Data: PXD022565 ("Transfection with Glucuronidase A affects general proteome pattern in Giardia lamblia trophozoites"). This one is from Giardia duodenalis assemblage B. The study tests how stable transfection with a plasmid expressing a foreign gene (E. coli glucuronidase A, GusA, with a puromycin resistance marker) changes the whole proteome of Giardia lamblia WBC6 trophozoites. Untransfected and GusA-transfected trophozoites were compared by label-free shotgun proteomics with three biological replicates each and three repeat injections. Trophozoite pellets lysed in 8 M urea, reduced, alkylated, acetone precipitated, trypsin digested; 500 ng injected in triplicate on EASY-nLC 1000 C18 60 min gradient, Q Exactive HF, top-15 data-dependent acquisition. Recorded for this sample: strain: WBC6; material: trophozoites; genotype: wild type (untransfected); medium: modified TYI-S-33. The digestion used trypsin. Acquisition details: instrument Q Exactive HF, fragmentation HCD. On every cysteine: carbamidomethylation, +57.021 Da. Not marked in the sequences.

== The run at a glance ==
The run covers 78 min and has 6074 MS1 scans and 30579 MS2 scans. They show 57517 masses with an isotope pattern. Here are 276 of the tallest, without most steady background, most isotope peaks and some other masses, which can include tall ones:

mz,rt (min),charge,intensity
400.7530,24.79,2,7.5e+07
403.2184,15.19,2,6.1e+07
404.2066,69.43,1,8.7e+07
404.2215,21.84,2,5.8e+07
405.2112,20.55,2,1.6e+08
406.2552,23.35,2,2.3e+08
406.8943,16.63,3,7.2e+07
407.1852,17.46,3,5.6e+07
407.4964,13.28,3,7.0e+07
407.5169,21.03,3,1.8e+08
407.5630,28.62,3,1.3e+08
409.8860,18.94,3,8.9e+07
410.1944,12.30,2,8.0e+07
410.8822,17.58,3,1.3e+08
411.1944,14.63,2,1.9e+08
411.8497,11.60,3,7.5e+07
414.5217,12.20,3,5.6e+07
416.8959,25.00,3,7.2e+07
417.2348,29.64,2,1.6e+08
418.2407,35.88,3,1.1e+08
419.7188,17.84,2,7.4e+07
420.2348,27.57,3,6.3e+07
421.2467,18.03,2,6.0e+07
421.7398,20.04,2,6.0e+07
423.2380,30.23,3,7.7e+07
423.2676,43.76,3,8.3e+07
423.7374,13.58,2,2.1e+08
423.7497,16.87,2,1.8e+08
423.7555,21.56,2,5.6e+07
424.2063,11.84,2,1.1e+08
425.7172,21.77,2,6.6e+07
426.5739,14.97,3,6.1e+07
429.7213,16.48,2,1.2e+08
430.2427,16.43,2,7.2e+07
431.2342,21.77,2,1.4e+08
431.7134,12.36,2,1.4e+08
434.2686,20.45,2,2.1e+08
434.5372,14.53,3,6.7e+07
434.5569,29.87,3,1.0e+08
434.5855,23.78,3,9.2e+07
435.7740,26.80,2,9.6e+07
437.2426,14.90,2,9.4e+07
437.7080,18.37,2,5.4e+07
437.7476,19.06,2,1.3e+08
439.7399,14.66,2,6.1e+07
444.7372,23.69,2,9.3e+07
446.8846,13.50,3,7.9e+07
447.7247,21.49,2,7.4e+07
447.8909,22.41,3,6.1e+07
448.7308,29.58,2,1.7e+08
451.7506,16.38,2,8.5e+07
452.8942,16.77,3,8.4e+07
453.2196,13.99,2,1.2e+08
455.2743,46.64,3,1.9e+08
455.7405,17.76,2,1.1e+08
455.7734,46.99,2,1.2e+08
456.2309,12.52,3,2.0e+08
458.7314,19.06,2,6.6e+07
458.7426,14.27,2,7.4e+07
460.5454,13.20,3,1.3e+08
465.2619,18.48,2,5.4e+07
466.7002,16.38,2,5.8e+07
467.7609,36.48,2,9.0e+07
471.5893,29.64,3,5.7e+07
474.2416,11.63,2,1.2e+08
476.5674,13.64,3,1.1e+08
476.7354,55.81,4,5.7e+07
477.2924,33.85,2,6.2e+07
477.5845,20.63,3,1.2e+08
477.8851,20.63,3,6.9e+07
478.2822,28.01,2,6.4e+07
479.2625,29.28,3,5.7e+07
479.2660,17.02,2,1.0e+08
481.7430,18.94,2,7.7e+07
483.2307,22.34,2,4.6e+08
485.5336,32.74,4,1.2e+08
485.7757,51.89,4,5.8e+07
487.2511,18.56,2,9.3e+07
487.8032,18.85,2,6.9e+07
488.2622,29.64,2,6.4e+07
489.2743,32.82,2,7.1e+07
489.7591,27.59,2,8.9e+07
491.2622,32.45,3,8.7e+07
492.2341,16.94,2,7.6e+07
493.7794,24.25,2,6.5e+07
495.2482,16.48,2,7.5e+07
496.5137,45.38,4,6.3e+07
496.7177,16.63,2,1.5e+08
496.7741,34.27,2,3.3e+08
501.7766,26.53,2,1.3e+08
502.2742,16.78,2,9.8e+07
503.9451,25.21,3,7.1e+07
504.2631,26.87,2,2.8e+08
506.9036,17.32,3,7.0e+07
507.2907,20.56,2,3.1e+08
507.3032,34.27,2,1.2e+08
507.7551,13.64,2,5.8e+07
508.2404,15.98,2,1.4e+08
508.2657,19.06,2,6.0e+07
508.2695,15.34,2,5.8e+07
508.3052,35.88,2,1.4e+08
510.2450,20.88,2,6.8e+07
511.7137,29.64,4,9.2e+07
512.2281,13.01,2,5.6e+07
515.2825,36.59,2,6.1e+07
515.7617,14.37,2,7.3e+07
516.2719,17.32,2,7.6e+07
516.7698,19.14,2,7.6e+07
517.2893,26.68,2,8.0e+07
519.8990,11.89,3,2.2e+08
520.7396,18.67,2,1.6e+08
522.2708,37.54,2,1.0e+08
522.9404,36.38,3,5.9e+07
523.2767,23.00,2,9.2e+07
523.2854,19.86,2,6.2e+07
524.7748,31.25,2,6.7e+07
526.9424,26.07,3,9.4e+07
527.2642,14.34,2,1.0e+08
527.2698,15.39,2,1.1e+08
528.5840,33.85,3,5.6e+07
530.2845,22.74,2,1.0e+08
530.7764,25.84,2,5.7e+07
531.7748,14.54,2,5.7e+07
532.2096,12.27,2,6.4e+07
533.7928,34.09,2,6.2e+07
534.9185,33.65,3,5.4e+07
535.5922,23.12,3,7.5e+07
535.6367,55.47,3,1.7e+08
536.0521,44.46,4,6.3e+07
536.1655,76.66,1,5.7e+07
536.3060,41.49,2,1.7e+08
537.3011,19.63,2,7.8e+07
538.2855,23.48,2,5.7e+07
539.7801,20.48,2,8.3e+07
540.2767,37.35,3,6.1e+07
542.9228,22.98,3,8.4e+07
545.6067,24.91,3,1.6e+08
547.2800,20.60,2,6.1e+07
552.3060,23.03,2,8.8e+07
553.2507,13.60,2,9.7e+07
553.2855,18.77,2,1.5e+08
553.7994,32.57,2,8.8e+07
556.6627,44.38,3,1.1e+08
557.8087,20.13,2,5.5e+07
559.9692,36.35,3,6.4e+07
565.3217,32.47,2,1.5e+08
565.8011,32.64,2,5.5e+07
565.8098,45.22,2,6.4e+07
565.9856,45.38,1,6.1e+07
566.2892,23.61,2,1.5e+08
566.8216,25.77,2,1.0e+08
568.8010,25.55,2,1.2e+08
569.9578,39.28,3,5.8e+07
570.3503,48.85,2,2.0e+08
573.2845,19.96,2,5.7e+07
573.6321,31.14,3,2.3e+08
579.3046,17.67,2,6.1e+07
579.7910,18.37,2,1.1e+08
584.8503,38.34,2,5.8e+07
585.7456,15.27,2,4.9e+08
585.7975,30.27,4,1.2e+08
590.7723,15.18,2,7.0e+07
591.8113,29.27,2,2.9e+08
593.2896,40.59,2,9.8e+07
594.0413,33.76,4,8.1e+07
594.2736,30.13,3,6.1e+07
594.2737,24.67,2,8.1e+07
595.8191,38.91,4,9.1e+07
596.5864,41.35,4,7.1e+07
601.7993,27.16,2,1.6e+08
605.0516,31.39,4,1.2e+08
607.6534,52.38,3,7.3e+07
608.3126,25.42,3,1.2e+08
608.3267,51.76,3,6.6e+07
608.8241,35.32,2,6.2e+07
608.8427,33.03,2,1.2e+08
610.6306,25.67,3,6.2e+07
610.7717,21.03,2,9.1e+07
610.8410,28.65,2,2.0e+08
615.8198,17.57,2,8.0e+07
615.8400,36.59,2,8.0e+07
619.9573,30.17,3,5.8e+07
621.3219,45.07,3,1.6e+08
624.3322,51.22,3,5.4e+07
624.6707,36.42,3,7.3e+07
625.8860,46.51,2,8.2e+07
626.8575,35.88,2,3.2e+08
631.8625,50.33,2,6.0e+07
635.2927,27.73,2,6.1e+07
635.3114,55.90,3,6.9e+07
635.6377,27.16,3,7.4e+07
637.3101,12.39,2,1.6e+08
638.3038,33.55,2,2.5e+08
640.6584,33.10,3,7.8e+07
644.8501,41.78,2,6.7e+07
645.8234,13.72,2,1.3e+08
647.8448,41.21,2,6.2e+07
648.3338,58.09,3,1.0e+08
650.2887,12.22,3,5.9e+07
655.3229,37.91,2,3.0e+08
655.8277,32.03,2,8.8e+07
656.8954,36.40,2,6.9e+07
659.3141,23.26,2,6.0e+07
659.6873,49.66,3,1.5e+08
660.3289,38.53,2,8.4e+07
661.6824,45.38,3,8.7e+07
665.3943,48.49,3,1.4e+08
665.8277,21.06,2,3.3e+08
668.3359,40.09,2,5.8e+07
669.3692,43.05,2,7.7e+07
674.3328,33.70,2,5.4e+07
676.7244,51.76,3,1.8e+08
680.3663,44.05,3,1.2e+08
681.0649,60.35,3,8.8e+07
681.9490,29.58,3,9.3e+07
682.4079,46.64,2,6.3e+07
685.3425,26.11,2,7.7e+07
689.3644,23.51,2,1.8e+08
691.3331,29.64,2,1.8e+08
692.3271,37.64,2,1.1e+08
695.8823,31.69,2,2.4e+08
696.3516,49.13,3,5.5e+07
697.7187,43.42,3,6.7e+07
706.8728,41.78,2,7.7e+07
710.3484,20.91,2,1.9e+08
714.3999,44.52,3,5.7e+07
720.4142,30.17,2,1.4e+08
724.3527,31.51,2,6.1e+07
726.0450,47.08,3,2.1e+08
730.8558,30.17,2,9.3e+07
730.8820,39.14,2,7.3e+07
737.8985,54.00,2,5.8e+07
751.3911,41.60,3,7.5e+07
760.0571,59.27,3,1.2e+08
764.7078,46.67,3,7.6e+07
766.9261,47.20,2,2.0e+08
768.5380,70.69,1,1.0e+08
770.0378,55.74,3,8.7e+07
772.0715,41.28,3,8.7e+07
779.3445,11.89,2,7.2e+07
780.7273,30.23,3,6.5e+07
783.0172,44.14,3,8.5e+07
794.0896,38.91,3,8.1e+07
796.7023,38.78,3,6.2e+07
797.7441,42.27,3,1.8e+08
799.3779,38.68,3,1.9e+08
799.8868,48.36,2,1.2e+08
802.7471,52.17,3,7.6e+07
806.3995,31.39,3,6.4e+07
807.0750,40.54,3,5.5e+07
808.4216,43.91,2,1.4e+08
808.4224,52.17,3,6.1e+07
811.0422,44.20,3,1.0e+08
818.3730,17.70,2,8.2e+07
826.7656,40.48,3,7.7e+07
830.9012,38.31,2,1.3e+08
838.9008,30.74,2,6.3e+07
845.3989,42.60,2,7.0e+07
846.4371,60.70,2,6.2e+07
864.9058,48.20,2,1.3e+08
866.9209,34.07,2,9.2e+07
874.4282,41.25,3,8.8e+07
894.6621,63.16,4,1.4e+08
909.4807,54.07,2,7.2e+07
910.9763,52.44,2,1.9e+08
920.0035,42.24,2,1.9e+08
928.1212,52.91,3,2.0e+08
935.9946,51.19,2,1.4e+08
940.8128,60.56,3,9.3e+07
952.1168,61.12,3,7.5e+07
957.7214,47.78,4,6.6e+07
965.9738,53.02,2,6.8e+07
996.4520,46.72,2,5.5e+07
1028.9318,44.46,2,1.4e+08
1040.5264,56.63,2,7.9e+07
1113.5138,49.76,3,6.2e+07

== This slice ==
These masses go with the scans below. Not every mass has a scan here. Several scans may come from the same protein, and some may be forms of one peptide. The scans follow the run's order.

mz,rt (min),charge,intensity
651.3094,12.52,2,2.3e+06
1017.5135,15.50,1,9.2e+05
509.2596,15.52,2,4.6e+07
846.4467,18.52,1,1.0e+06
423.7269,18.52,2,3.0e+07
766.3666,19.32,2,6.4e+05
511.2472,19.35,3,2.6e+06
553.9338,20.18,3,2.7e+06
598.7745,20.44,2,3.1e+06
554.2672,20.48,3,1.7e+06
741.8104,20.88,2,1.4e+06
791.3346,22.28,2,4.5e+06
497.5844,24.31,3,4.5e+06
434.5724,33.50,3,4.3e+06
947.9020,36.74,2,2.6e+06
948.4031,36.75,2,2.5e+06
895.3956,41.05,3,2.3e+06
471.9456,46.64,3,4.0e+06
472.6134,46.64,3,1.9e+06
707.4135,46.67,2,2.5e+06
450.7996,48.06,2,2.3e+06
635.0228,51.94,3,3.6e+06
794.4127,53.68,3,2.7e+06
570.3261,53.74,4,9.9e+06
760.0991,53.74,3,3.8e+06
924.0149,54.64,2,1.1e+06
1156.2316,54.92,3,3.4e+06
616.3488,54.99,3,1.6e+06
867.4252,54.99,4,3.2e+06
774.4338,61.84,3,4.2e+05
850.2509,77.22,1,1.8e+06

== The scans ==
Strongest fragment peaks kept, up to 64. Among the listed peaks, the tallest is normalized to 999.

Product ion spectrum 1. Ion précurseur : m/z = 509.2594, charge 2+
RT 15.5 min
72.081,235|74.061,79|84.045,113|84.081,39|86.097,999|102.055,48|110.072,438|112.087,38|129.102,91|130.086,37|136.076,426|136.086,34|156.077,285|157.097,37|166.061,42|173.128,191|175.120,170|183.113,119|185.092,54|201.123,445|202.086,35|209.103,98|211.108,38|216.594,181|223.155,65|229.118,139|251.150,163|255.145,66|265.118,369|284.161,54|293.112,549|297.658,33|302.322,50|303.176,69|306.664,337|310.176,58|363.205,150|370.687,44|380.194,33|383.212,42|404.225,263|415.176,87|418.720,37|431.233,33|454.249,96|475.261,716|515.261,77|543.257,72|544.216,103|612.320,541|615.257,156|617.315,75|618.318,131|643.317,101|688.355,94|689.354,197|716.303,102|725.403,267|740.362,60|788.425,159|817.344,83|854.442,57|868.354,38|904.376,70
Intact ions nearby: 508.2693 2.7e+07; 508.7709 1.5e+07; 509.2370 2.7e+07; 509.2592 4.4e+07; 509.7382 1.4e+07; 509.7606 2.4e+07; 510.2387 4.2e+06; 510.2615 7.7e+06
Assignment: YELHATGAR
Confidence: very high
Peaks accounted for: 175.120 is y1; 303.176 is y3; 404.225 is y4; 475.261 is y5; 612.320 is y6; 306.664 is y6++; 725.403 is y7; 363.205 is y7++; 854.442 is y8; 293.112 is b2; 543.257 is b4; 297.658 is y6-H2O++; 418.720 is y8-H2O++; 265.118 is a2; 515.261 is a4; 209.103 is internal-HA; 223.155 is internal-LH-CO; 251.150 is internal-LH; 380.194 is internal-ELH; 74.061 is imm(T); 84.045 is imm(E-H2O); 86.097 is imm(L/I); 102.055 is imm(E); 110.072 is imm(H); 112.087 is imm(R-NH3); 136.076 is imm(Y)
Another precursor seems to contribute: EVVAYAHAR/2 at m/z 508.27, with 229.118 is b2; 383.212 is y3; 454.249 is y4; 617.315 is y5; 688.355 is y6

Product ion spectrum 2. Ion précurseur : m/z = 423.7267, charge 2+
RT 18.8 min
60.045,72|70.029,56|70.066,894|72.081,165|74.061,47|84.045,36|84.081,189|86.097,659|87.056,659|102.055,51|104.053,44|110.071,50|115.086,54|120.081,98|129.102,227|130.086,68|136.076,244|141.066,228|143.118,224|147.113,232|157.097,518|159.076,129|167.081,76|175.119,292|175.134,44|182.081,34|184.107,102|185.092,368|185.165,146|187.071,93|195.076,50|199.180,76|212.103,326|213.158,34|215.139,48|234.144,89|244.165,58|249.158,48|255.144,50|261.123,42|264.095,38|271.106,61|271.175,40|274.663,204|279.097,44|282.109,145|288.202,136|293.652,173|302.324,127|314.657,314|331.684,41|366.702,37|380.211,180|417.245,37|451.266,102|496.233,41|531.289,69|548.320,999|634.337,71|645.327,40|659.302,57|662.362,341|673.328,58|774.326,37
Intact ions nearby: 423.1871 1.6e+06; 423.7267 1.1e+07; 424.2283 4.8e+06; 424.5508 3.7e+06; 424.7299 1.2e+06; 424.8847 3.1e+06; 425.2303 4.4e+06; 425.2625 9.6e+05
Assignment: SPNPYIR
Confidence: very high
Peaks accounted for: 175.119 is y1; 288.202 is y2; 451.266 is y3; 548.320 is y4; 274.663 is y4++; 662.362 is y5; 331.684 is y5++; 380.211 is y6++; 185.092 is b2; 271.175 is y2-NH3; 531.289 is y4-NH3; 167.081 is b2-H2O; 282.109 is b3-NH3; 60.045 is a1; 157.097 is a2; 184.107 is internal-PN-CO; 212.103 is internal-PN; 261.123 is internal-PY; 70.066 is imm(P); 86.097 is imm(L/I); 87.056 is imm(N); 136.076 is imm(Y)

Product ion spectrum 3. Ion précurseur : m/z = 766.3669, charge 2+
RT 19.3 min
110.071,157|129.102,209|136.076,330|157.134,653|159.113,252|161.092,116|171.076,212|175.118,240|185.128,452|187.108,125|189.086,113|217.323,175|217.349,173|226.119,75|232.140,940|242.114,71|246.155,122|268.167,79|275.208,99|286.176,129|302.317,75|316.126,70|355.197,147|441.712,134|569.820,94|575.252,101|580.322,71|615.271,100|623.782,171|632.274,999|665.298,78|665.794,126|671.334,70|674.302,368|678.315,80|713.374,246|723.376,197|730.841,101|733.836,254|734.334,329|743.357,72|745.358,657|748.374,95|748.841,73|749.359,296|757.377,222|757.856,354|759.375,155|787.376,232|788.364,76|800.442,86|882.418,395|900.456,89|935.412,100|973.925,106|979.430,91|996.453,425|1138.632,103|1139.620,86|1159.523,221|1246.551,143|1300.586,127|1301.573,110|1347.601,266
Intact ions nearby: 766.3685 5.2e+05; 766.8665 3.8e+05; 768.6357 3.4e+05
Assignment: AITSYNHLGNNDGR
Confidence: very high
Peaks accounted for: 175.118 is y1; 232.140 is y2; 575.252 is y5; 632.274 is y6; 745.358 is y7; 882.418 is y8; 441.712 is y8++; 996.453 is y9; 1159.523 is y10; 1246.551 is y11; 623.782 is y11++; 1347.601 is y12; 674.302 is y12++; 730.841 is y13++; 185.128 is b2; 286.176 is b3; 787.376 is b7; 900.456 is b8; 1300.586 is b12; 979.430 is y9-NH3; 615.271 is y11-NH3++; 665.298 is y12-H2O++; 665.794 is y12-NH3++; 268.167 is b3-H2O; 355.197 is b4-H2O; 157.134 is a2; 759.375 is a7; 757.856 is precursor-NH3++; 161.092 is internal-TS-CO; 171.076 is internal-TS-H2O; 189.086 is internal-TS; 110.071 is imm(H); 136.076 is imm(Y)

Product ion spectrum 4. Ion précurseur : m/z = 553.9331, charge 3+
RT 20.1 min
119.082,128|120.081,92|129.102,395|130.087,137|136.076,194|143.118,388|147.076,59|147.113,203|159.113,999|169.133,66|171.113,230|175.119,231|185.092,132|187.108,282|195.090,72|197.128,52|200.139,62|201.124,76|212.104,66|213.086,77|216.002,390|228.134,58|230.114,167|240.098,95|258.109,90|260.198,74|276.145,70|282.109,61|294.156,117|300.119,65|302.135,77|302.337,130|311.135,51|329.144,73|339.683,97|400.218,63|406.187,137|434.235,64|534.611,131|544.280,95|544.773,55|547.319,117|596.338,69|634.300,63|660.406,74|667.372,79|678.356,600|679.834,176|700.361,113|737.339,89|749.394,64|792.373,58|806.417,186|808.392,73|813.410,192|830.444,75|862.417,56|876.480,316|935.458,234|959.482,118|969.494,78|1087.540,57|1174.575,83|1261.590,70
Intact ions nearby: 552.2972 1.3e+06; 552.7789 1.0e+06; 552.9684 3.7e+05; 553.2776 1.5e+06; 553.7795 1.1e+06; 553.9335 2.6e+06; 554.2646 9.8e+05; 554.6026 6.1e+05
Assignment: SVDPSSQEYASAYKK
Confidence: very high
Peaks accounted for: 147.113 is y1; 596.338 is y5; 667.372 is y6; 830.444 is y7; 959.482 is y8; 1087.540 is y9; 544.280 is y9++; 1174.575 is y10; 679.834 is y12++; 737.339 is y13++; 187.108 is b2; 302.135 is b3; 129.102 is y1-H2O; 130.087 is y1-NH3; 813.410 is y7-NH3; 159.113 is a2; 282.109 is internal-DPS-H2O; 300.119 is internal-DPS; 136.076 is imm(Y)
Another precursor seems to contribute: TQSEILTSAR/2 at m/z 553.29, with 175.119 is y1; 230.114 is b2; 434.235 is y4; 547.319 is y5; 660.406 is y6; 876.480 is y8

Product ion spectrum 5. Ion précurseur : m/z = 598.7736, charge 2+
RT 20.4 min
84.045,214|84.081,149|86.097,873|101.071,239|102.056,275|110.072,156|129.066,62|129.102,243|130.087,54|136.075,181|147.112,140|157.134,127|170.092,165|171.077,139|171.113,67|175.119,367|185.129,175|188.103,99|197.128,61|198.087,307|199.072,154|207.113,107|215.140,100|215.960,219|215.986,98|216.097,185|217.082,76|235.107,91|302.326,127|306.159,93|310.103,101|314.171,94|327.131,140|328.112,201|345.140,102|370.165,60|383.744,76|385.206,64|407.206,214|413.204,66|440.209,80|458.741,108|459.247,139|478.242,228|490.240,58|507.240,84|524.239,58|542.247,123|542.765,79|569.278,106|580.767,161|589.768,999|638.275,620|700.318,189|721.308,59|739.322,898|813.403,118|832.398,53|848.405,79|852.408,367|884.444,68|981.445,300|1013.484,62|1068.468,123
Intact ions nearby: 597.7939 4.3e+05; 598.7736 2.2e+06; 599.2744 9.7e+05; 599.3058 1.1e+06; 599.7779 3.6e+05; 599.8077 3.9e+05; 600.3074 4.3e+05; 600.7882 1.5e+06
Assignment: QSELTCATMR
Confidence: very high
Peaks accounted for: 175.119 is y1; 306.159 is y2; 407.206 is y3; 478.242 is y4; 638.275 is y5; 739.322 is y6; 370.165 is y6++; 852.408 is y7; 981.445 is y8; 216.097 is b2; 345.140 is b3; 721.308 is y6-H2O; 198.087 is b2-H2O; 199.072 is b2-NH3; 327.131 is b3-H2O; 328.112 is b3-NH3; 440.209 is b4-H2O; 542.247 is b5-NH3; 101.071 is a1; 188.103 is a2; 589.768 is precursor-H2O++; 197.128 is internal-LT-H2O; 215.140 is internal-LT; 217.082 is internal-SE; 84.045 is imm(E-H2O); 86.097 is imm(L/I); 102.056 is imm(E)

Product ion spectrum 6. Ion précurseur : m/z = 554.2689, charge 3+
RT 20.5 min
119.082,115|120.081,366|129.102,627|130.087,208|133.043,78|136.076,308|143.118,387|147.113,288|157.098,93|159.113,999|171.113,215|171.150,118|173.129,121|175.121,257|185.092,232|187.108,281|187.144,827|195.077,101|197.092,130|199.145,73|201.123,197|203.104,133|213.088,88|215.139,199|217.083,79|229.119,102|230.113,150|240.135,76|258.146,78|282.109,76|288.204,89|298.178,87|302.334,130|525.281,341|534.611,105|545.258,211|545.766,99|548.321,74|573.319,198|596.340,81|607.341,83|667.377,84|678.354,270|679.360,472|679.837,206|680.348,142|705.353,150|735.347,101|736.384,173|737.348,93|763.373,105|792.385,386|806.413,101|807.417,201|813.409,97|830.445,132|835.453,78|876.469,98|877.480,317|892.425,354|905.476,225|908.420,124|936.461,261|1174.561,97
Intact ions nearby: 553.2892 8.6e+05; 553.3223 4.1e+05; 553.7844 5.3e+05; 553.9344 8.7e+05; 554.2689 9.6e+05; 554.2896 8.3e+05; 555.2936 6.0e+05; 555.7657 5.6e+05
Assignment: SVDPSSQEYASAYKK at M+1
Confidence: high
Peaks accounted for: 147.113 is y1; 596.340 is y5; 667.377 is y6; 830.445 is y7; 679.837 is y12++; 737.348 is y13++; 187.108 is b2; 129.102 is y1-H2O; 130.087 is y1-NH3; 813.409 is y7-NH3; 159.113 is a2; 230.113 is internal-ASA; 136.076 is imm(Y)

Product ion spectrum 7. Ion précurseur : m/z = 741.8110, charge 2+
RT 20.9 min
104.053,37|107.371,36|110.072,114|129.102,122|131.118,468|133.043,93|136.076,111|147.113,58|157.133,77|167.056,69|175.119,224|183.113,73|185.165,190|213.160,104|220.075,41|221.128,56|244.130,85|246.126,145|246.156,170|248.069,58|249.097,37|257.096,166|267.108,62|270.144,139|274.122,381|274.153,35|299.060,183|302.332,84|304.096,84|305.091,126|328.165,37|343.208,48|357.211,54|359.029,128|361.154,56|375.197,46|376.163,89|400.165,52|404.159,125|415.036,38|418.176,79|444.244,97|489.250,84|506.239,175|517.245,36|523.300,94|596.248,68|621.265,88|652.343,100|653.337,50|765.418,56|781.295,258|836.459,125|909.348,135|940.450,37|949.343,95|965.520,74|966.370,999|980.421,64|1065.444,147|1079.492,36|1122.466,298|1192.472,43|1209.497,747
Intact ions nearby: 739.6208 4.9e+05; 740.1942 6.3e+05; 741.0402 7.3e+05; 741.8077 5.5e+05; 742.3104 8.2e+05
Assignment: LCSGVGQCDMEAR
Confidence: very high
Peaks accounted for: 175.119 is y1; 246.156 is y2; 375.197 is y3; 506.239 is y4; 621.265 is y5; 781.295 is y6; 909.348 is y7; 966.370 is y8; 1065.444 is y9; 1122.466 is y10; 1209.497 is y11; 274.122 is b2; 361.154 is b3; 418.176 is b4; 517.245 is b5; 949.343 is y8-NH3; 1192.472 is y11-NH3; 596.248 is y11-H2O++; 400.165 is b4-H2O; 246.126 is a2; 489.250 is a5; 220.075 is internal-CS-CO; 244.130 is internal-SGV; 248.069 is internal-CS; 305.091 is internal-CSG; 404.159 is internal-CSGV; 104.053 is imm(M); 133.043 is imm(C(cam))

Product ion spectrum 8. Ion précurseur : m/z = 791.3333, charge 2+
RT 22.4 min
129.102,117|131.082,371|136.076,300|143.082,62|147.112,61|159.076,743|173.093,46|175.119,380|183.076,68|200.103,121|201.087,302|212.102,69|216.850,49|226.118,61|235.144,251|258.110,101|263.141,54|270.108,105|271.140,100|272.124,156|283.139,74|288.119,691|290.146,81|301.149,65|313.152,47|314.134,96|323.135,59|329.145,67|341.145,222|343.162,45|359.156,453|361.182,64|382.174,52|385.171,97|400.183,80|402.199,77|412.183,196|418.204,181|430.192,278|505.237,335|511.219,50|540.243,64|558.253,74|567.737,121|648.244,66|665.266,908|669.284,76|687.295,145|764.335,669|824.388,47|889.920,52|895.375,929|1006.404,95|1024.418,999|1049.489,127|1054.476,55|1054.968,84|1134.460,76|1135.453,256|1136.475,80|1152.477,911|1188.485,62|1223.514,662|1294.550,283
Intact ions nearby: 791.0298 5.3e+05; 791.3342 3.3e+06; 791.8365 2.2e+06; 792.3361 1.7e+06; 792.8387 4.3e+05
Assignment: SAEAAQEMVCSGADR
Confidence: very high
Peaks accounted for: 175.119 is y1; 290.146 is y2; 361.182 is y3; 418.204 is y4; 505.237 is y5; 665.266 is y6; 764.335 is y7; 895.375 is y8; 1024.418 is y9; 1152.477 is y10; 1223.514 is y11; 1294.550 is y12; 159.076 is b2; 288.119 is b3; 359.156 is b4; 430.192 is b5; 558.253 is b6; 687.295 is b7; 648.244 is y6-NH3; 1006.404 is y9-H2O; 1134.460 is y10-H2O; 1135.453 is y10-NH3; 567.737 is y10-H2O++; 270.108 is b3-H2O; 341.145 is b4-H2O; 412.183 is b5-H2O; 540.243 is b6-H2O; 669.284 is b7-H2O; 131.082 is a2; 402.199 is a5; 143.082 is internal-AA; 173.093 is internal-AE-CO; 183.076 is internal-AE-H2O; 200.103 is internal-AQ; 201.087 is internal-AE; 258.110 is internal-QE; 271.140 is internal-AAQ; 272.124 is internal-AEA; 329.145 is internal-AQE; 343.162 is internal-AEAA; 400.183 is internal-EAAQ

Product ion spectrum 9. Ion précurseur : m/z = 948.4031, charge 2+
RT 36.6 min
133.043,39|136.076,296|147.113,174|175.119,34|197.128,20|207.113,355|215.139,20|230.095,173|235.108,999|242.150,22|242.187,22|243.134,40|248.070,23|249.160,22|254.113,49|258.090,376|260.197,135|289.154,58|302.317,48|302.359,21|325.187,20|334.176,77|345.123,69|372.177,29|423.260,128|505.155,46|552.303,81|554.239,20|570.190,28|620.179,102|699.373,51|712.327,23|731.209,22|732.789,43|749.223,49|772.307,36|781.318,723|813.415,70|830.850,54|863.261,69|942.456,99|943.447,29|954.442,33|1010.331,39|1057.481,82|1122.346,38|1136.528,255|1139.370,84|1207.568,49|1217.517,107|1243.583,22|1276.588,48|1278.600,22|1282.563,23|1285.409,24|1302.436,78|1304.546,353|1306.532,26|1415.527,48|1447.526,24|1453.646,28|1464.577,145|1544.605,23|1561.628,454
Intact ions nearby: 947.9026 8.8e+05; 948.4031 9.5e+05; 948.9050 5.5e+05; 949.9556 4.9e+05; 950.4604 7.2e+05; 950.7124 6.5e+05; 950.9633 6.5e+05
Assignment: YAVPCSCDENFEYIK at M+1
Confidence: very high
Peaks accounted for: 147.113 is y1; 260.197 is y2; 423.260 is y3; 552.303 is y4; 699.373 is y5; 813.415 is y6; 942.456 is y7; 1057.481 is y8; 1217.517 is y9; 1304.546 is y10; 1464.577 is y11; 732.789 is y11++; 1561.628 is y12; 781.318 is y12++; 830.850 is y13++; 235.108 is b2; 334.176 is b3; 242.187 is y2-H2O; 1544.605 is y12-NH3; 772.307 is y12-H2O++; 207.113 is a2; 197.128 is internal-VP; 230.095 is internal-PC-CO; 248.070 is internal-CS; 258.090 is internal-PC; 345.123 is internal-PCS; 505.155 is internal-PCSC; 620.179 is internal-PCSCD; 749.223 is internal-PCSCDE; 133.043 is imm(C(cam)); 136.076 is imm(Y)

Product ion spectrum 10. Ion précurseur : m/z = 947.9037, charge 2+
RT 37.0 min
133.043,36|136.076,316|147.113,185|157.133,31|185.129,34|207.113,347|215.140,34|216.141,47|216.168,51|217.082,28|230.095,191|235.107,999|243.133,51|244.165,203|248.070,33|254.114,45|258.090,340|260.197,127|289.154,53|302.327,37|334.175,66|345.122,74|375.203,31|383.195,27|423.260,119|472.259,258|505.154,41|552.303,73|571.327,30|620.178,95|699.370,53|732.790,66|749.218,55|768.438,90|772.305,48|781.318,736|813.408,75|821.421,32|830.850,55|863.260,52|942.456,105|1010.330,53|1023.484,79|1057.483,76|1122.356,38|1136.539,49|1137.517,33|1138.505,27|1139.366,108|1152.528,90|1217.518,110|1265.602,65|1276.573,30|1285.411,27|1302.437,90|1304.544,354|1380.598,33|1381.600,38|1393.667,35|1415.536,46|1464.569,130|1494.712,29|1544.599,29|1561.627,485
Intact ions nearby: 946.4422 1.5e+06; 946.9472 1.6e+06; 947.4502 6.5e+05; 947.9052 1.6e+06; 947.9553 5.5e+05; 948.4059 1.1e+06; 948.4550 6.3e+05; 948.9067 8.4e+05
Assignment: YAVPCSCDENFEYIK
Confidence: very high
Peaks accounted for: 147.113 is y1; 260.197 is y2; 423.260 is y3; 552.303 is y4; 699.370 is y5; 813.408 is y6; 942.456 is y7; 1057.483 is y8; 1217.518 is y9; 1304.544 is y10; 1464.569 is y11; 732.790 is y11++; 1561.627 is y12; 781.318 is y12++; 830.850 is y13++; 235.107 is b2; 334.175 is b3; 1544.599 is y12-NH3; 772.305 is y12-H2O++; 207.113 is a2; 230.095 is internal-PC-CO; 248.070 is internal-CS; 258.090 is internal-PC; 345.122 is internal-PCS; 505.154 is internal-PCSC; 620.178 is internal-PCSCD; 749.218 is internal-PCSCDE; 133.043 is imm(C(cam)); 136.076 is imm(Y)

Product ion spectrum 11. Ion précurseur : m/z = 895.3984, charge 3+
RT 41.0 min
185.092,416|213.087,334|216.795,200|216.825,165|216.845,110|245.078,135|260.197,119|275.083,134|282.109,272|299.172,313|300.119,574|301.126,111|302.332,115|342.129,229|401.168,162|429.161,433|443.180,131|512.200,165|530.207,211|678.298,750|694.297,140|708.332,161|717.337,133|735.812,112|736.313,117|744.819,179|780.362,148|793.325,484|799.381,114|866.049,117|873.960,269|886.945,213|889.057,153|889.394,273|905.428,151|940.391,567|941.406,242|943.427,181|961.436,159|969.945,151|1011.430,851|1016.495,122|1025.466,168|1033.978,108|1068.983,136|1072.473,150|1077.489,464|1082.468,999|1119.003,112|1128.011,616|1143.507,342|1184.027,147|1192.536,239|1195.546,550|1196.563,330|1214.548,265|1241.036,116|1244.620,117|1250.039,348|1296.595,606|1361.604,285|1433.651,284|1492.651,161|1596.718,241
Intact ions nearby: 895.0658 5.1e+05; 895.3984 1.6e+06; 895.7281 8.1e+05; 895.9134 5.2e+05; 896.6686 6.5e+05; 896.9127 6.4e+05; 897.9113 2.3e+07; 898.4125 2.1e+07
Assignment: SPDETSQENVYHTLAAFDSCQQR at M+1
Confidence: very high
Peaks accounted for: 678.298 is y5; 793.325 is y6; 940.391 is y7; 1011.430 is y8; 1082.468 is y9; 1195.546 is y10; 1296.595 is y11; 1433.651 is y12; 717.337 is y12++; 1596.718 is y13; 905.428 is y15++; 969.945 is y16++; 1033.978 is y17++; 1077.489 is y18++; 1128.011 is y19++; 1192.536 is y20++; 1250.039 is y21++; 866.049 is y22+++; 185.092 is b2; 300.119 is b3; 429.161 is b4; 530.207 is b5; 694.297 is b12++; 744.819 is b13++; 708.332 is y12-H2O++; 961.436 is y16-NH3++; 1025.466 is y17-NH3++; 1068.983 is y18-NH3++; 1119.003 is y19-H2O++; 1184.027 is y20-NH3++; 1241.036 is y21-H2O++; 282.109 is b3-H2O; 512.200 is b5-H2O; 735.812 is b13-H2O++; 736.313 is b13-NH3++; 401.168 is a4; 889.057 is precursor-H2O+++; 889.394 is precursor-NH3+++; 213.087 is internal-PD; 245.078 is internal-DE; 301.126 is internal-YH; 342.129 is internal-PDE; 443.180 is internal-PDET

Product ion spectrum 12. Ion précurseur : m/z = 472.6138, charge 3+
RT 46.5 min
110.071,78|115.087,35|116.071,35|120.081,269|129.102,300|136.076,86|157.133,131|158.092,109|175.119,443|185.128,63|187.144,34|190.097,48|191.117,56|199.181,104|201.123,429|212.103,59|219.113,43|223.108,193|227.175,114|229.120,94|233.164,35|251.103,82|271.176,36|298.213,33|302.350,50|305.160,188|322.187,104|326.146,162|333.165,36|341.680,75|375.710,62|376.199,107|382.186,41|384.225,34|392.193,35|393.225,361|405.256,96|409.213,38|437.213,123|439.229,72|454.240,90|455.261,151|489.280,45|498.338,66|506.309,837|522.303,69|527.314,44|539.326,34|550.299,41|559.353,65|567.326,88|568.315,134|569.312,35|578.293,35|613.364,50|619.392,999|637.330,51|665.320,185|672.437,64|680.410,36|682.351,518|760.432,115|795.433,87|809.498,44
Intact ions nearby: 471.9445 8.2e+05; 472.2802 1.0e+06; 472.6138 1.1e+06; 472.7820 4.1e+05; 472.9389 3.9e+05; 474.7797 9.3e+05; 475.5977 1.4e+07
Assignment: DIKPNNILLAFR at M+2
Confidence: very high
Peaks accounted for: 175.119 is y1; 322.187 is y2; 393.225 is y3; 506.309 is y4; 619.392 is y5; 229.120 is b2; 568.315 is b5; 682.351 is b6; 341.680 is b6++; 795.433 is b7; 158.092 is y1-NH3; 305.160 is y2-NH3; 376.199 is y3-NH3; 489.280 is y4-NH3; 550.299 is b5-H2O; 665.320 is b6-NH3; 333.165 is b6-NH3++; 201.123 is a2; 157.133 is internal-LA-CO; 185.128 is internal-LA; 191.117 is internal-AF-CO; 199.181 is internal-IL-CO; 212.103 is internal-PN; 219.113 is internal-AF; 227.175 is internal-IL; 298.213 is internal-LLA; 326.146 is internal-PNN; 439.229 is internal-PNNI; 454.240 is internal-KPNN; 455.261 is internal-NNIL; 120.081 is imm(F)

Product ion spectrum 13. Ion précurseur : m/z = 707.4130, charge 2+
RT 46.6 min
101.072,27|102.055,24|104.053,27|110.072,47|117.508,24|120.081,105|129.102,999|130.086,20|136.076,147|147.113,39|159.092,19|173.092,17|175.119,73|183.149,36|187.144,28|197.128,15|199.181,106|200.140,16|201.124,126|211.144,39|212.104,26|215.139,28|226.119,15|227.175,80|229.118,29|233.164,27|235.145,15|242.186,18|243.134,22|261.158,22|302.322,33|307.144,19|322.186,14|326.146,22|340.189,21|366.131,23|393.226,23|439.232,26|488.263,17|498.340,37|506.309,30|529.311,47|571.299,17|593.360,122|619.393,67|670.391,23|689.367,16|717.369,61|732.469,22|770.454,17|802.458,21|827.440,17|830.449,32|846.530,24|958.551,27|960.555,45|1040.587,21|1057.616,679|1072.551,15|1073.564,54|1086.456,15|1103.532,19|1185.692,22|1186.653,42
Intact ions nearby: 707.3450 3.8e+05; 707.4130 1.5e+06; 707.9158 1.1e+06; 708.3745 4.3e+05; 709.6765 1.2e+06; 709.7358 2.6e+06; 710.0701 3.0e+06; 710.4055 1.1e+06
Assignment: DIKPNNILLAFR
Confidence: very high
Peaks accounted for: 175.119 is y1; 322.186 is y2; 393.226 is y3; 506.309 is y4; 619.393 is y5; 732.469 is y6; 846.530 is y7; 960.555 is y8; 1057.616 is y9; 529.311 is y9++; 1185.692 is y10; 593.360 is y10++; 229.118 is b2; 1040.587 is y9-NH3; 340.189 is b3-NH3; 201.124 is a2; 326.146 is internal-PNN; 439.232 is internal-PNNI; 120.081 is imm(F)

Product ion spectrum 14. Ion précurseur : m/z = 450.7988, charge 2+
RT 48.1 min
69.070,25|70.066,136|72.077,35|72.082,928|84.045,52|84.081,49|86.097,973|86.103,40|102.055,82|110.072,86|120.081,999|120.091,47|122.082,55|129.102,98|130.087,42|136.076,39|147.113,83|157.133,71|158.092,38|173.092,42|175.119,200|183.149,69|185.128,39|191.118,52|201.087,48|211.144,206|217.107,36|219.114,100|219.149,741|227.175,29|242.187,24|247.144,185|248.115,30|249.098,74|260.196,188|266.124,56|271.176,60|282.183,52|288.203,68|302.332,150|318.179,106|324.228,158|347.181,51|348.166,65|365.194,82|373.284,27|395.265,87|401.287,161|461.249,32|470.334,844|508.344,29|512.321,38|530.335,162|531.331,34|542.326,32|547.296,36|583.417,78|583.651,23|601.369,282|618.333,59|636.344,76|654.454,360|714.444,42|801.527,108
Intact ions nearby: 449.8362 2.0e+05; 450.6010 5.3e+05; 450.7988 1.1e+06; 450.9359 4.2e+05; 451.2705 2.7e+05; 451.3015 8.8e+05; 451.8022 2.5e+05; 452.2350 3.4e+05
Assignment: VFAIPLLK
Confidence: very high
Peaks accounted for: 147.113 is y1; 260.196 is y2; 373.284 is y3; 470.334 is y4; 583.417 is y5; 654.454 is y6; 801.527 is y7; 247.144 is b2; 318.179 is b3; 129.102 is y1-H2O; 130.087 is y1-NH3; 242.187 is y2-H2O; 219.149 is a2; 157.133 is internal-AI-CO; 183.149 is internal-IP-CO; 185.128 is internal-AI; 191.118 is internal-FA-CO; 211.144 is internal-IP; 219.114 is internal-FA; 227.175 is internal-LL; 282.183 is internal-AIP; 324.228 is internal-IPL; 395.265 is internal-AIPL; 70.066 is imm(P); 72.082 is imm(V); 84.081 is imm(K-NH3); 86.097 is imm(L/I); 120.081 is imm(F)
Another precursor seems to contribute: QHVISALAELLR/3 at m/z 450.60, with 175.119 is y1; 266.124 is b2; 288.203 is y2; 365.194 is b3; 401.287 is y3; 601.369 is y5; 636.344 is b6

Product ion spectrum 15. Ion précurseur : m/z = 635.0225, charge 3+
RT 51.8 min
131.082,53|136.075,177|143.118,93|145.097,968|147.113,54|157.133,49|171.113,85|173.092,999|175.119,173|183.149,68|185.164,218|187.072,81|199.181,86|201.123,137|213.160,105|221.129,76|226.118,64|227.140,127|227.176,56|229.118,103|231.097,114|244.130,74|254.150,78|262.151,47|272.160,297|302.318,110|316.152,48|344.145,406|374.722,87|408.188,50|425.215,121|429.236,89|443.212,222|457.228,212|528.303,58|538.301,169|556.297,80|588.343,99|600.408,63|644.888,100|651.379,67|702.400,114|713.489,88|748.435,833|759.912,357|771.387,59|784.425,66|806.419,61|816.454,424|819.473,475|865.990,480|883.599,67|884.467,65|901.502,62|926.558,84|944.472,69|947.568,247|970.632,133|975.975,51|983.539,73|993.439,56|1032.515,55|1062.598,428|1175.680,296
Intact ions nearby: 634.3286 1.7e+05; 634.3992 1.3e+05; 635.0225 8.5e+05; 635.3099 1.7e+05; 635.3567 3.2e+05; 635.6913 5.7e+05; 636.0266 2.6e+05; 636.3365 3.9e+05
Assignment: TAVIDDIIDKAPLLYSR
Confidence: very high
Peaks accounted for: 175.119 is y1; 262.151 is y2; 425.215 is y3; 538.301 is y4; 651.379 is y5; 748.435 is y6; 374.722 is y6++; 819.473 is y7; 947.568 is y8; 1062.598 is y9; 1175.680 is y10; 588.343 is y10++; 644.888 is y11++; 702.400 is y12++; 759.912 is y13++; 816.454 is y14++; 865.990 is y15++; 901.502 is y16++; 173.092 is b2; 272.160 is b3; 408.188 is y3-NH3; 254.150 is b3-H2O; 145.097 is a2; 143.118 is internal-AV-CO; 171.113 is internal-AV; 185.164 is internal-VI-CO; 199.181 is internal-II-CO; 201.123 is internal-ID-CO; 213.160 is internal-VI; 227.176 is internal-II; 229.118 is internal-ID; 244.130 is internal-DK; 344.145 is internal-IDD; 443.212 is internal-VIDD; 457.228 is internal-IDDI; 136.075 is imm(Y)

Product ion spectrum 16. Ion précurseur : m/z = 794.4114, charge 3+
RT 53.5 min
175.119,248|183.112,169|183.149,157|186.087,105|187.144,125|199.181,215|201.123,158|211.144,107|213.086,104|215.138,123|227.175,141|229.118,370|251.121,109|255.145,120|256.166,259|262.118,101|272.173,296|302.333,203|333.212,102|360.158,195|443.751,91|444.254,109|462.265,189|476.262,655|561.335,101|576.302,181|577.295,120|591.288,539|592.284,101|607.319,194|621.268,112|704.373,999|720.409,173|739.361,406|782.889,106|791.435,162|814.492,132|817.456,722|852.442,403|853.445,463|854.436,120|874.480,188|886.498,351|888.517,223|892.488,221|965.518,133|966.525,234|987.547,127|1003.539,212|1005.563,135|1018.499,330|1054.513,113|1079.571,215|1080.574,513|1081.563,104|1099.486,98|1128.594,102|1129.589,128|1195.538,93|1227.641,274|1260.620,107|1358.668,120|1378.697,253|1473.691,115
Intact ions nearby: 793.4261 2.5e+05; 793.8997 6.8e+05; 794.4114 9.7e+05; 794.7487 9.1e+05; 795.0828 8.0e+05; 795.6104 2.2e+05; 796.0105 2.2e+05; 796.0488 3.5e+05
Assignment: LIENHIATIGDSNWLLDGFPR
Confidence: very high
Peaks accounted for: 175.119 is y1; 272.173 is y2; 476.262 is y4; 591.288 is y5; 704.373 is y6; 817.456 is y7; 1003.539 is y8; 227.175 is b2; 607.319 is b5; 720.409 is b6; 791.435 is b7; 892.488 is b8; 1005.563 is b9; 1378.697 is b13; 782.889 is b14++; 255.145 is y2-NH3; 1358.668 is y12-H2O; 874.480 is b8-H2O; 987.547 is b9-H2O; 199.181 is a2; 187.144 is internal-TI-CO; 201.123 is internal-LD-CO; 215.138 is internal-TI; 229.118 is internal-LD

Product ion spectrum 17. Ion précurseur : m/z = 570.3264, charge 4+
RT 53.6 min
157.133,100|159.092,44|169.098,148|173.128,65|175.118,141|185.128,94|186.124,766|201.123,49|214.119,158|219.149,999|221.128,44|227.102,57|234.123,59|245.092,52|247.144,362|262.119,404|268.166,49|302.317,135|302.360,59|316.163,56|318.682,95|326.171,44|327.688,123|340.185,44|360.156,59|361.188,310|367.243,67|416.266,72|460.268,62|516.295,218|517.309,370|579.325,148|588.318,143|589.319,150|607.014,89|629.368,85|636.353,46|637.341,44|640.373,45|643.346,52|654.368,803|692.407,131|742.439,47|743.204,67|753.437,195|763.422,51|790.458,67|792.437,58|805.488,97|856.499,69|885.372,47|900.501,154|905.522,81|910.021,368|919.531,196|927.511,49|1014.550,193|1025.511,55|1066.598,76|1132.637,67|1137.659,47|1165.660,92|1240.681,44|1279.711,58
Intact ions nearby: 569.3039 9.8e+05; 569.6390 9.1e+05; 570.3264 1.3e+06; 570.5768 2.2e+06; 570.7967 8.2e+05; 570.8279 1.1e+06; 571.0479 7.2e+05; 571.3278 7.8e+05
Assignment: VFNVPLRPDIINFVHTQLR
Confidence: very high
Peaks accounted for: 175.118 is y1; 416.266 is y3; 517.309 is y4; 654.368 is y5; 327.688 is y5++; 753.437 is y6; 900.501 is y7; 1014.550 is y8; 910.021 is y15++; 607.014 is y15+++; 247.144 is b2; 361.188 is b3; 763.422 is b13++; 636.353 is y5-H2O; 637.341 is y5-NH3; 318.682 is y5-H2O++; 905.522 is b8-H2O; 219.149 is a2; 186.124 is internal-NV-CO; 214.119 is internal-NV; 234.123 is internal-FN-CO; 262.119 is internal-FN; 326.171 is internal-PDI; 367.243 is internal-PLR; 579.325 is internal-PLRPD; 692.407 is internal-PLRPDI

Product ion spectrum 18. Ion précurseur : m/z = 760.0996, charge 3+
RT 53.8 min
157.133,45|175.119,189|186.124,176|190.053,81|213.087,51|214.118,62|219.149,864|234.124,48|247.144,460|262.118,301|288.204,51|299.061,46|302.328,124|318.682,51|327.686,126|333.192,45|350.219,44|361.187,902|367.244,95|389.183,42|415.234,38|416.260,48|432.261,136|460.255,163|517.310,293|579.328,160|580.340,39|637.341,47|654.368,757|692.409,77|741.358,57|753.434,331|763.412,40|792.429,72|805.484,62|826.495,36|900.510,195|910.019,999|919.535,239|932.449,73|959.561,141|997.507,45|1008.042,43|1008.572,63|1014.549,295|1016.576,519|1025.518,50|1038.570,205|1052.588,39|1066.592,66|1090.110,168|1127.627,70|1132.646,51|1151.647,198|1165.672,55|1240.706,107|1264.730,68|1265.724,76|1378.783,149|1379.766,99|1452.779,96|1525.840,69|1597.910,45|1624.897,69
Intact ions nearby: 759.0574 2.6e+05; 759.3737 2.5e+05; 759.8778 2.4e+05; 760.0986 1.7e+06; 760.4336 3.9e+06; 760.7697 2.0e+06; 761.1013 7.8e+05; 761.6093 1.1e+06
Same neutral mass as scan 17, at another charge and at about the same time. The peaks in common include that scan's y3, y4, y5, y5++, y6, y7, y8 and y15++.
Assignment: VFNVPLRPDIINFVHTQLR
Confidence: very high
Peaks accounted for: 175.119 is y1; 288.204 is y2; 416.260 is y3; 517.310 is y4; 654.368 is y5; 327.686 is y5++; 753.434 is y6; 900.510 is y7; 1014.549 is y8; 1127.627 is y9; 1240.706 is y10; 1452.779 is y12; 910.019 is y15++; 959.561 is y16++; 1016.576 is y17++; 1090.110 is y18++; 247.144 is b2; 361.187 is b3; 460.255 is b4; 826.495 is b7; 1038.570 is b9; 1151.647 is b10; 1264.730 is b11; 1378.783 is b12; 1525.840 is b13; 1624.897 is b14; 1052.588 is b18++; 637.341 is y5-NH3; 318.682 is y5-H2O++; 997.507 is y8-NH3; 219.149 is a2; 333.192 is a3; 432.261 is a4; 186.124 is internal-NV-CO; 213.087 is internal-PD; 214.118 is internal-NV; 234.124 is internal-FN-CO; 262.118 is internal-FN; 367.244 is internal-PLR; 579.328 is internal-PLRPD; 692.409 is internal-PLRPDI; 1265.724 is b11 13C

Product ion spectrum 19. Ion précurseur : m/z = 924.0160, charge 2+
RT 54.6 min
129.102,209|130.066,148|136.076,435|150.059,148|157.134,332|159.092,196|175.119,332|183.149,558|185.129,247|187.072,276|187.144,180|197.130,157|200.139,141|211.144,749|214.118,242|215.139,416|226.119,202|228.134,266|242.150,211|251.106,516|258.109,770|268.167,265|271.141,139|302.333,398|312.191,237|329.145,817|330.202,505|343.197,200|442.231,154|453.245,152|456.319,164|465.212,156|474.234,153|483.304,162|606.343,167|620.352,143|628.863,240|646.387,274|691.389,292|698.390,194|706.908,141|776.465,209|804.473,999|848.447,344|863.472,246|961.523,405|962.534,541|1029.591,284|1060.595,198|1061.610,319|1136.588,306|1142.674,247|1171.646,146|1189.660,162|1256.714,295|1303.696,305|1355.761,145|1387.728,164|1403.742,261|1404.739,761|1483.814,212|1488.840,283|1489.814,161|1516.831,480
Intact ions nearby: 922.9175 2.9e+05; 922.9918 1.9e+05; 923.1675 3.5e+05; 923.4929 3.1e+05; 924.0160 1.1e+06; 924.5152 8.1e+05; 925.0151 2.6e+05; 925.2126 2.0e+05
Assignment: AIAGLQHLPQLNVGALTM
Confidence: very high
Peaks accounted for: 150.059 is y1; 251.106 is y2; 185.129 is b2; 691.389 is b7; 804.473 is b8; 1029.591 is b10; 1142.674 is b11; 1256.714 is b12; 628.863 is b12++; 1355.761 is b13; 706.908 is b14++; 474.234 is y5-H2O; 1403.742 is y13-H2O; 1404.739 is y13-NH3; 1516.831 is y14-H2O; 620.352 is b12-NH3++; 698.390 is b14-NH3++; 157.134 is a2; 228.134 is internal-VGA; 242.150 is internal-IAG; 271.141 is internal-NVG; 343.197 is internal-GALT; 453.245 is internal-PQLN

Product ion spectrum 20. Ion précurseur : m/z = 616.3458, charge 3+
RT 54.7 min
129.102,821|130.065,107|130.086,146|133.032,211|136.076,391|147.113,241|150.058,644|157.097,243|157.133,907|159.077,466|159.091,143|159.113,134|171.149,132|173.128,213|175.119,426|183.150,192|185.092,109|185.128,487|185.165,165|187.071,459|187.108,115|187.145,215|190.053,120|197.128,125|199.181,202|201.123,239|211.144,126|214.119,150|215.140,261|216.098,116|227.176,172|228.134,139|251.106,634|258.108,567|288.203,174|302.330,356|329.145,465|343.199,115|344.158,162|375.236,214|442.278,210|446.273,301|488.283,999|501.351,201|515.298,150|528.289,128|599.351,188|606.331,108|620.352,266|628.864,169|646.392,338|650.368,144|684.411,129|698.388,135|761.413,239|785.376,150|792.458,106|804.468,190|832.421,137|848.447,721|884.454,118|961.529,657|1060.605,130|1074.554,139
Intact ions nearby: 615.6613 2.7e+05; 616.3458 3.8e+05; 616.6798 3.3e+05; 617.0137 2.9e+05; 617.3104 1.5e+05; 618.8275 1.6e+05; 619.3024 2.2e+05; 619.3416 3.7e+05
The same neutral mass as scan 19, at another charge and at about the same time. The peaks in common include that scan's b2, b8, b12++, y1 and y2.
Assignment: AIAGLQHLPQLNVGALTM
Confidence: high
Peaks accounted for: 150.058 is y1; 251.106 is y2; 185.128 is b2; 804.468 is b8; 515.298 is b10++; 628.864 is b12++; 620.352 is b12-NH3++; 698.388 is b14-NH3++; 157.133 is a2; 228.134 is internal-VGA; 343.199 is internal-GALT

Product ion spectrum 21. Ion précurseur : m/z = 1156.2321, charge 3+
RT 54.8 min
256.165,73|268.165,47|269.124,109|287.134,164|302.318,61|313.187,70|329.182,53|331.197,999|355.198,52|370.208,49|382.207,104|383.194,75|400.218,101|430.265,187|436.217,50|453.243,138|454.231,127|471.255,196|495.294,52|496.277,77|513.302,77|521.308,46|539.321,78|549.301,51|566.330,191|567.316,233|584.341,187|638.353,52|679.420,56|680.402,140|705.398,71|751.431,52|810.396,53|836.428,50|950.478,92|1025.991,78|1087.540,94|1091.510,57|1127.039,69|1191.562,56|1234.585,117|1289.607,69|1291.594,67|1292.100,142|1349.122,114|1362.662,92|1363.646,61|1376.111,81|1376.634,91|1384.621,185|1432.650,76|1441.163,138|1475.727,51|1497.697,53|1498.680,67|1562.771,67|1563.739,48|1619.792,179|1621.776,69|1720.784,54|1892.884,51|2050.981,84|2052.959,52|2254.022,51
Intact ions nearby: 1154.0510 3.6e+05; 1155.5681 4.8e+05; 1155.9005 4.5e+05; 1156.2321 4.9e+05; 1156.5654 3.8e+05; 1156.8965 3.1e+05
Assignment: AIANTLLADNSQAMGTCIGSLQFHNMFQVPSK at M+2
Confidence: very high
Peaks accounted for: 331.197 is y3; 430.265 is y4; 705.398 is y6; 836.428 is y7; 950.478 is y8; 1087.540 is y9; 1234.585 is y10; 1362.662 is y11; 1475.727 is y12; 1562.771 is y13; 1619.792 is y14; 810.396 is y14++; 1892.884 is y16; 2050.981 is y18; 1025.991 is y18++; 1091.510 is y19++; 1127.039 is y20++; 1291.594 is y23++; 1349.122 is y24++; 1384.621 is y25++; 1441.163 is y26++; 1497.697 is y27++; 256.165 is b3; 370.208 is b4; 471.255 is b5; 584.341 is b6; 313.187 is y3-H2O; 1376.111 is y25-NH3++; 1432.650 is y26-NH3++; 453.243 is b5-H2O; 454.231 is b5-NH3; 566.330 is b6-H2O; 567.316 is b6-NH3; 679.420 is b7-H2O; 680.402 is b7-NH3; 751.431 is b8-NH3; 269.124 is internal-ANT-H2O; 287.134 is internal-ANT; 329.182 is internal-NTL; 400.218 is internal-IANT; 1292.100 is y23++ 13C

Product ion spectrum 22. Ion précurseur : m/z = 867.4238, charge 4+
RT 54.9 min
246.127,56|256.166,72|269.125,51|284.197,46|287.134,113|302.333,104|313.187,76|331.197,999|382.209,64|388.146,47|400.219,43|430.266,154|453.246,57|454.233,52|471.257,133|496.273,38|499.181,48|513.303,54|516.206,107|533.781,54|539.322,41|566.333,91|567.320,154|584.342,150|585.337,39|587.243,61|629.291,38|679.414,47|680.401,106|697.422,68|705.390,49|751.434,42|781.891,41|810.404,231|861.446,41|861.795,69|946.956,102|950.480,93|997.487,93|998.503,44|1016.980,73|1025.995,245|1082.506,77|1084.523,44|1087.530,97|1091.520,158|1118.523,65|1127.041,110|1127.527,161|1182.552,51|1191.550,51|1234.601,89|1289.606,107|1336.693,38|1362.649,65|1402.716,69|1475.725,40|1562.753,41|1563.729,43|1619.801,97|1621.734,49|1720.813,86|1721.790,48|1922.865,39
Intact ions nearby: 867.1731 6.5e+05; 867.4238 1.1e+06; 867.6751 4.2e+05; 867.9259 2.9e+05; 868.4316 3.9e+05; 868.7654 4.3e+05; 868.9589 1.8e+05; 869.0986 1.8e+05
Assignment: AIANTLLADNSQAMGTCIGSLQFHNMFQVPSK at M+2
Confidence: low
Not ruled out: AIANTLLADN(+0.98)SQAMGTCIGSLQFHNMFQVPSK at M+1, very low; AIANTLLADNSQ(+0.98)AMGTCIGSLQFHNMFQVPSK at M+1, very low
The extra dalton could be deamidation or an isotope peak.
Peaks accounted for (best match): 331.197 is y3; 430.266 is y4; 705.390 is y6; 950.480 is y8; 1087.530 is y9; 1234.601 is y10; 1362.649 is y11; 1475.725 is y12; 1562.753 is y13; 781.891 is y13++; 1619.801 is y14; 810.404 is y14++; 946.956 is y16++; 997.487 is y17++; 1025.995 is y18++; 1091.520 is y19++; 1127.041 is y20++; 256.166 is b3; 471.257 is b5; 584.342 is b6; 697.422 is b7; 313.187 is y3-H2O; 1016.980 is y18-H2O++; 1082.506 is y19-H2O++; 1118.523 is y20-NH3++; 1182.552 is y21-NH3++; 453.246 is b5-H2O; 454.233 is b5-NH3; 566.333 is b6-H2O; 567.320 is b6-NH3; 679.414 is b7-H2O; 680.401 is b7-NH3; 751.434 is b8-NH3; 269.125 is internal-ANT-H2O; 287.134 is internal-ANT; 388.146 is internal-ADNS; 400.219 is internal-IANT

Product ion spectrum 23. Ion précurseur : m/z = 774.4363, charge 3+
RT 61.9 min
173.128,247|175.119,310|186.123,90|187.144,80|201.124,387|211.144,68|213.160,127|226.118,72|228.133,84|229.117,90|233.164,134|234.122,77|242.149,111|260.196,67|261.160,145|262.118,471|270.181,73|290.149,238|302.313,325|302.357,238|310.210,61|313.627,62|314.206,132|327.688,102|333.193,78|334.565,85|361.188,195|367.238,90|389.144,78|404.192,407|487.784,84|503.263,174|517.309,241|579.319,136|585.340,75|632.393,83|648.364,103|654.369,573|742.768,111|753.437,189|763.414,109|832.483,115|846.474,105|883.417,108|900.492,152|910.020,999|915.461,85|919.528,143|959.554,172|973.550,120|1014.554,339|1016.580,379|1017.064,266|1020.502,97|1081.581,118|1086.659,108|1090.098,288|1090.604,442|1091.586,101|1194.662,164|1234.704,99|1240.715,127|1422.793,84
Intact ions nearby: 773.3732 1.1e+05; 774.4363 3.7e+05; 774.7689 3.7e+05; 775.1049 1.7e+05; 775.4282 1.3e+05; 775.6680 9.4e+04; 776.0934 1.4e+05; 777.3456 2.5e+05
Relative to scan 18, this peptide measures about 43.01 Da heavier. Recurring here: that scan's y6, y7, y8, y10, y15++, y16++, y17++ and y18++. Moved by the same mass: scan 18's b2 to 290.149, b3 to 404.192, b4 to 503.263, b9 to 1081.581, b10 to 1194.662.
Assignment: (+43.01)-VFNVPLRPDIINFVHTQLR
Confidence: high
Peaks accounted for: 175.119 is y1; 517.309 is y4; 654.369 is y5; 327.688 is y5++; 753.437 is y6; 900.492 is y7; 1014.554 is y8; 1240.715 is y10; 910.020 is y15++; 959.554 is y16++; 1016.580 is y17++; 1090.098 is y18++; 290.149 is b2; 404.192 is b3; 503.263 is b4; 1081.581 is b9; 1194.662 is b10; 201.124 is internal-DI-CO; 211.144 is internal-PL; 228.133 is internal-IN; 229.117 is internal-DI; 234.122 is internal-FN-CO; 242.149 is internal-QL; 262.118 is internal-FN; 310.210 is internal-VPL; 361.188 is internal-FNV; 1090.604 is y18++ 13C

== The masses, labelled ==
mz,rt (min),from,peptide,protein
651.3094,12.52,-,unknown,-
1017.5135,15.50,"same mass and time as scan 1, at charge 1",YELHATGAR,-
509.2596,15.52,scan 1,YELHATGAR,-
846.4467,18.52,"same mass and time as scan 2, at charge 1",SPNPYIR,-
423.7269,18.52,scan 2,SPNPYIR,-
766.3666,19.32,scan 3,AITSYNHLGNNDGR,inositol-3-phosphate synthase (A0A132NRZ8)
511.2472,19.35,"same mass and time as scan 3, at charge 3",AITSYNHLGNNDGR,inositol-3-phosphate synthase (A0A132NRZ8)
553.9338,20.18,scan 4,SVDPSSQEYASAYKK,-
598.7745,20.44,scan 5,QSELTCATMR,-
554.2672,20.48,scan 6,SVDPSSQEYASAYKK at M+1,-
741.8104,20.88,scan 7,LCSGVGQCDMEAR,-
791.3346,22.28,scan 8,SAEAAQEMVCSGADR,-
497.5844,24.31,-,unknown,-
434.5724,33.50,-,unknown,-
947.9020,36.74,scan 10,YAVPCSCDENFEYIK,-
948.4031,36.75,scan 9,YAVPCSCDENFEYIK at M+1,-
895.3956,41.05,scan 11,SPDETSQENVYHTLAAFDSCQQR at M+1,-
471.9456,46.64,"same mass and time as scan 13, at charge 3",DIKPNNILLAFR,-
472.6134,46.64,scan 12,DIKPNNILLAFR at M+2,-
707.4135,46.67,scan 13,DIKPNNILLAFR,-
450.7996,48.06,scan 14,VFAIPLLK,-
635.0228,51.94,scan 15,TAVIDDIIDKAPLLYSR,inositol-3-phosphate synthase (A0A132NRZ8)
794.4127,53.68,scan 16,LIENHIATIGDSNWLLDGFPR,-
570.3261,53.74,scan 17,VFNVPLRPDIINFVHTQLR,-
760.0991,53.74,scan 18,VFNVPLRPDIINFVHTQLR,-
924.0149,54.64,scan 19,AIAGLQHLPQLNVGALTM,inositol-3-phosphate synthase (A0A132NRZ8)
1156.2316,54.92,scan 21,AIANTLLADNSQAMGTCIGSLQFHNMFQVPSK at M+2,-
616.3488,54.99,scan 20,AIAGLQHLPQLNVGALTM,inositol-3-phosphate synthase (A0A132NRZ8)
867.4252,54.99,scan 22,AIANTLLADNSQAMGTCIGSLQFHNMFQVPSK at M+2 (uncertain),-
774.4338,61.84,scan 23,(+43.01)-VFNVPLRPDIINFVHTQLR,-
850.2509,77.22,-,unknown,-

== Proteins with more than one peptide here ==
- Scans 3, 15, 19 and 20: 3 peptides of inositol-3-phosphate synthase (QR46_3245, A0A132NRZ8). These scans cover residues 345-358, 374-390 and 532-549 of its 549 residues.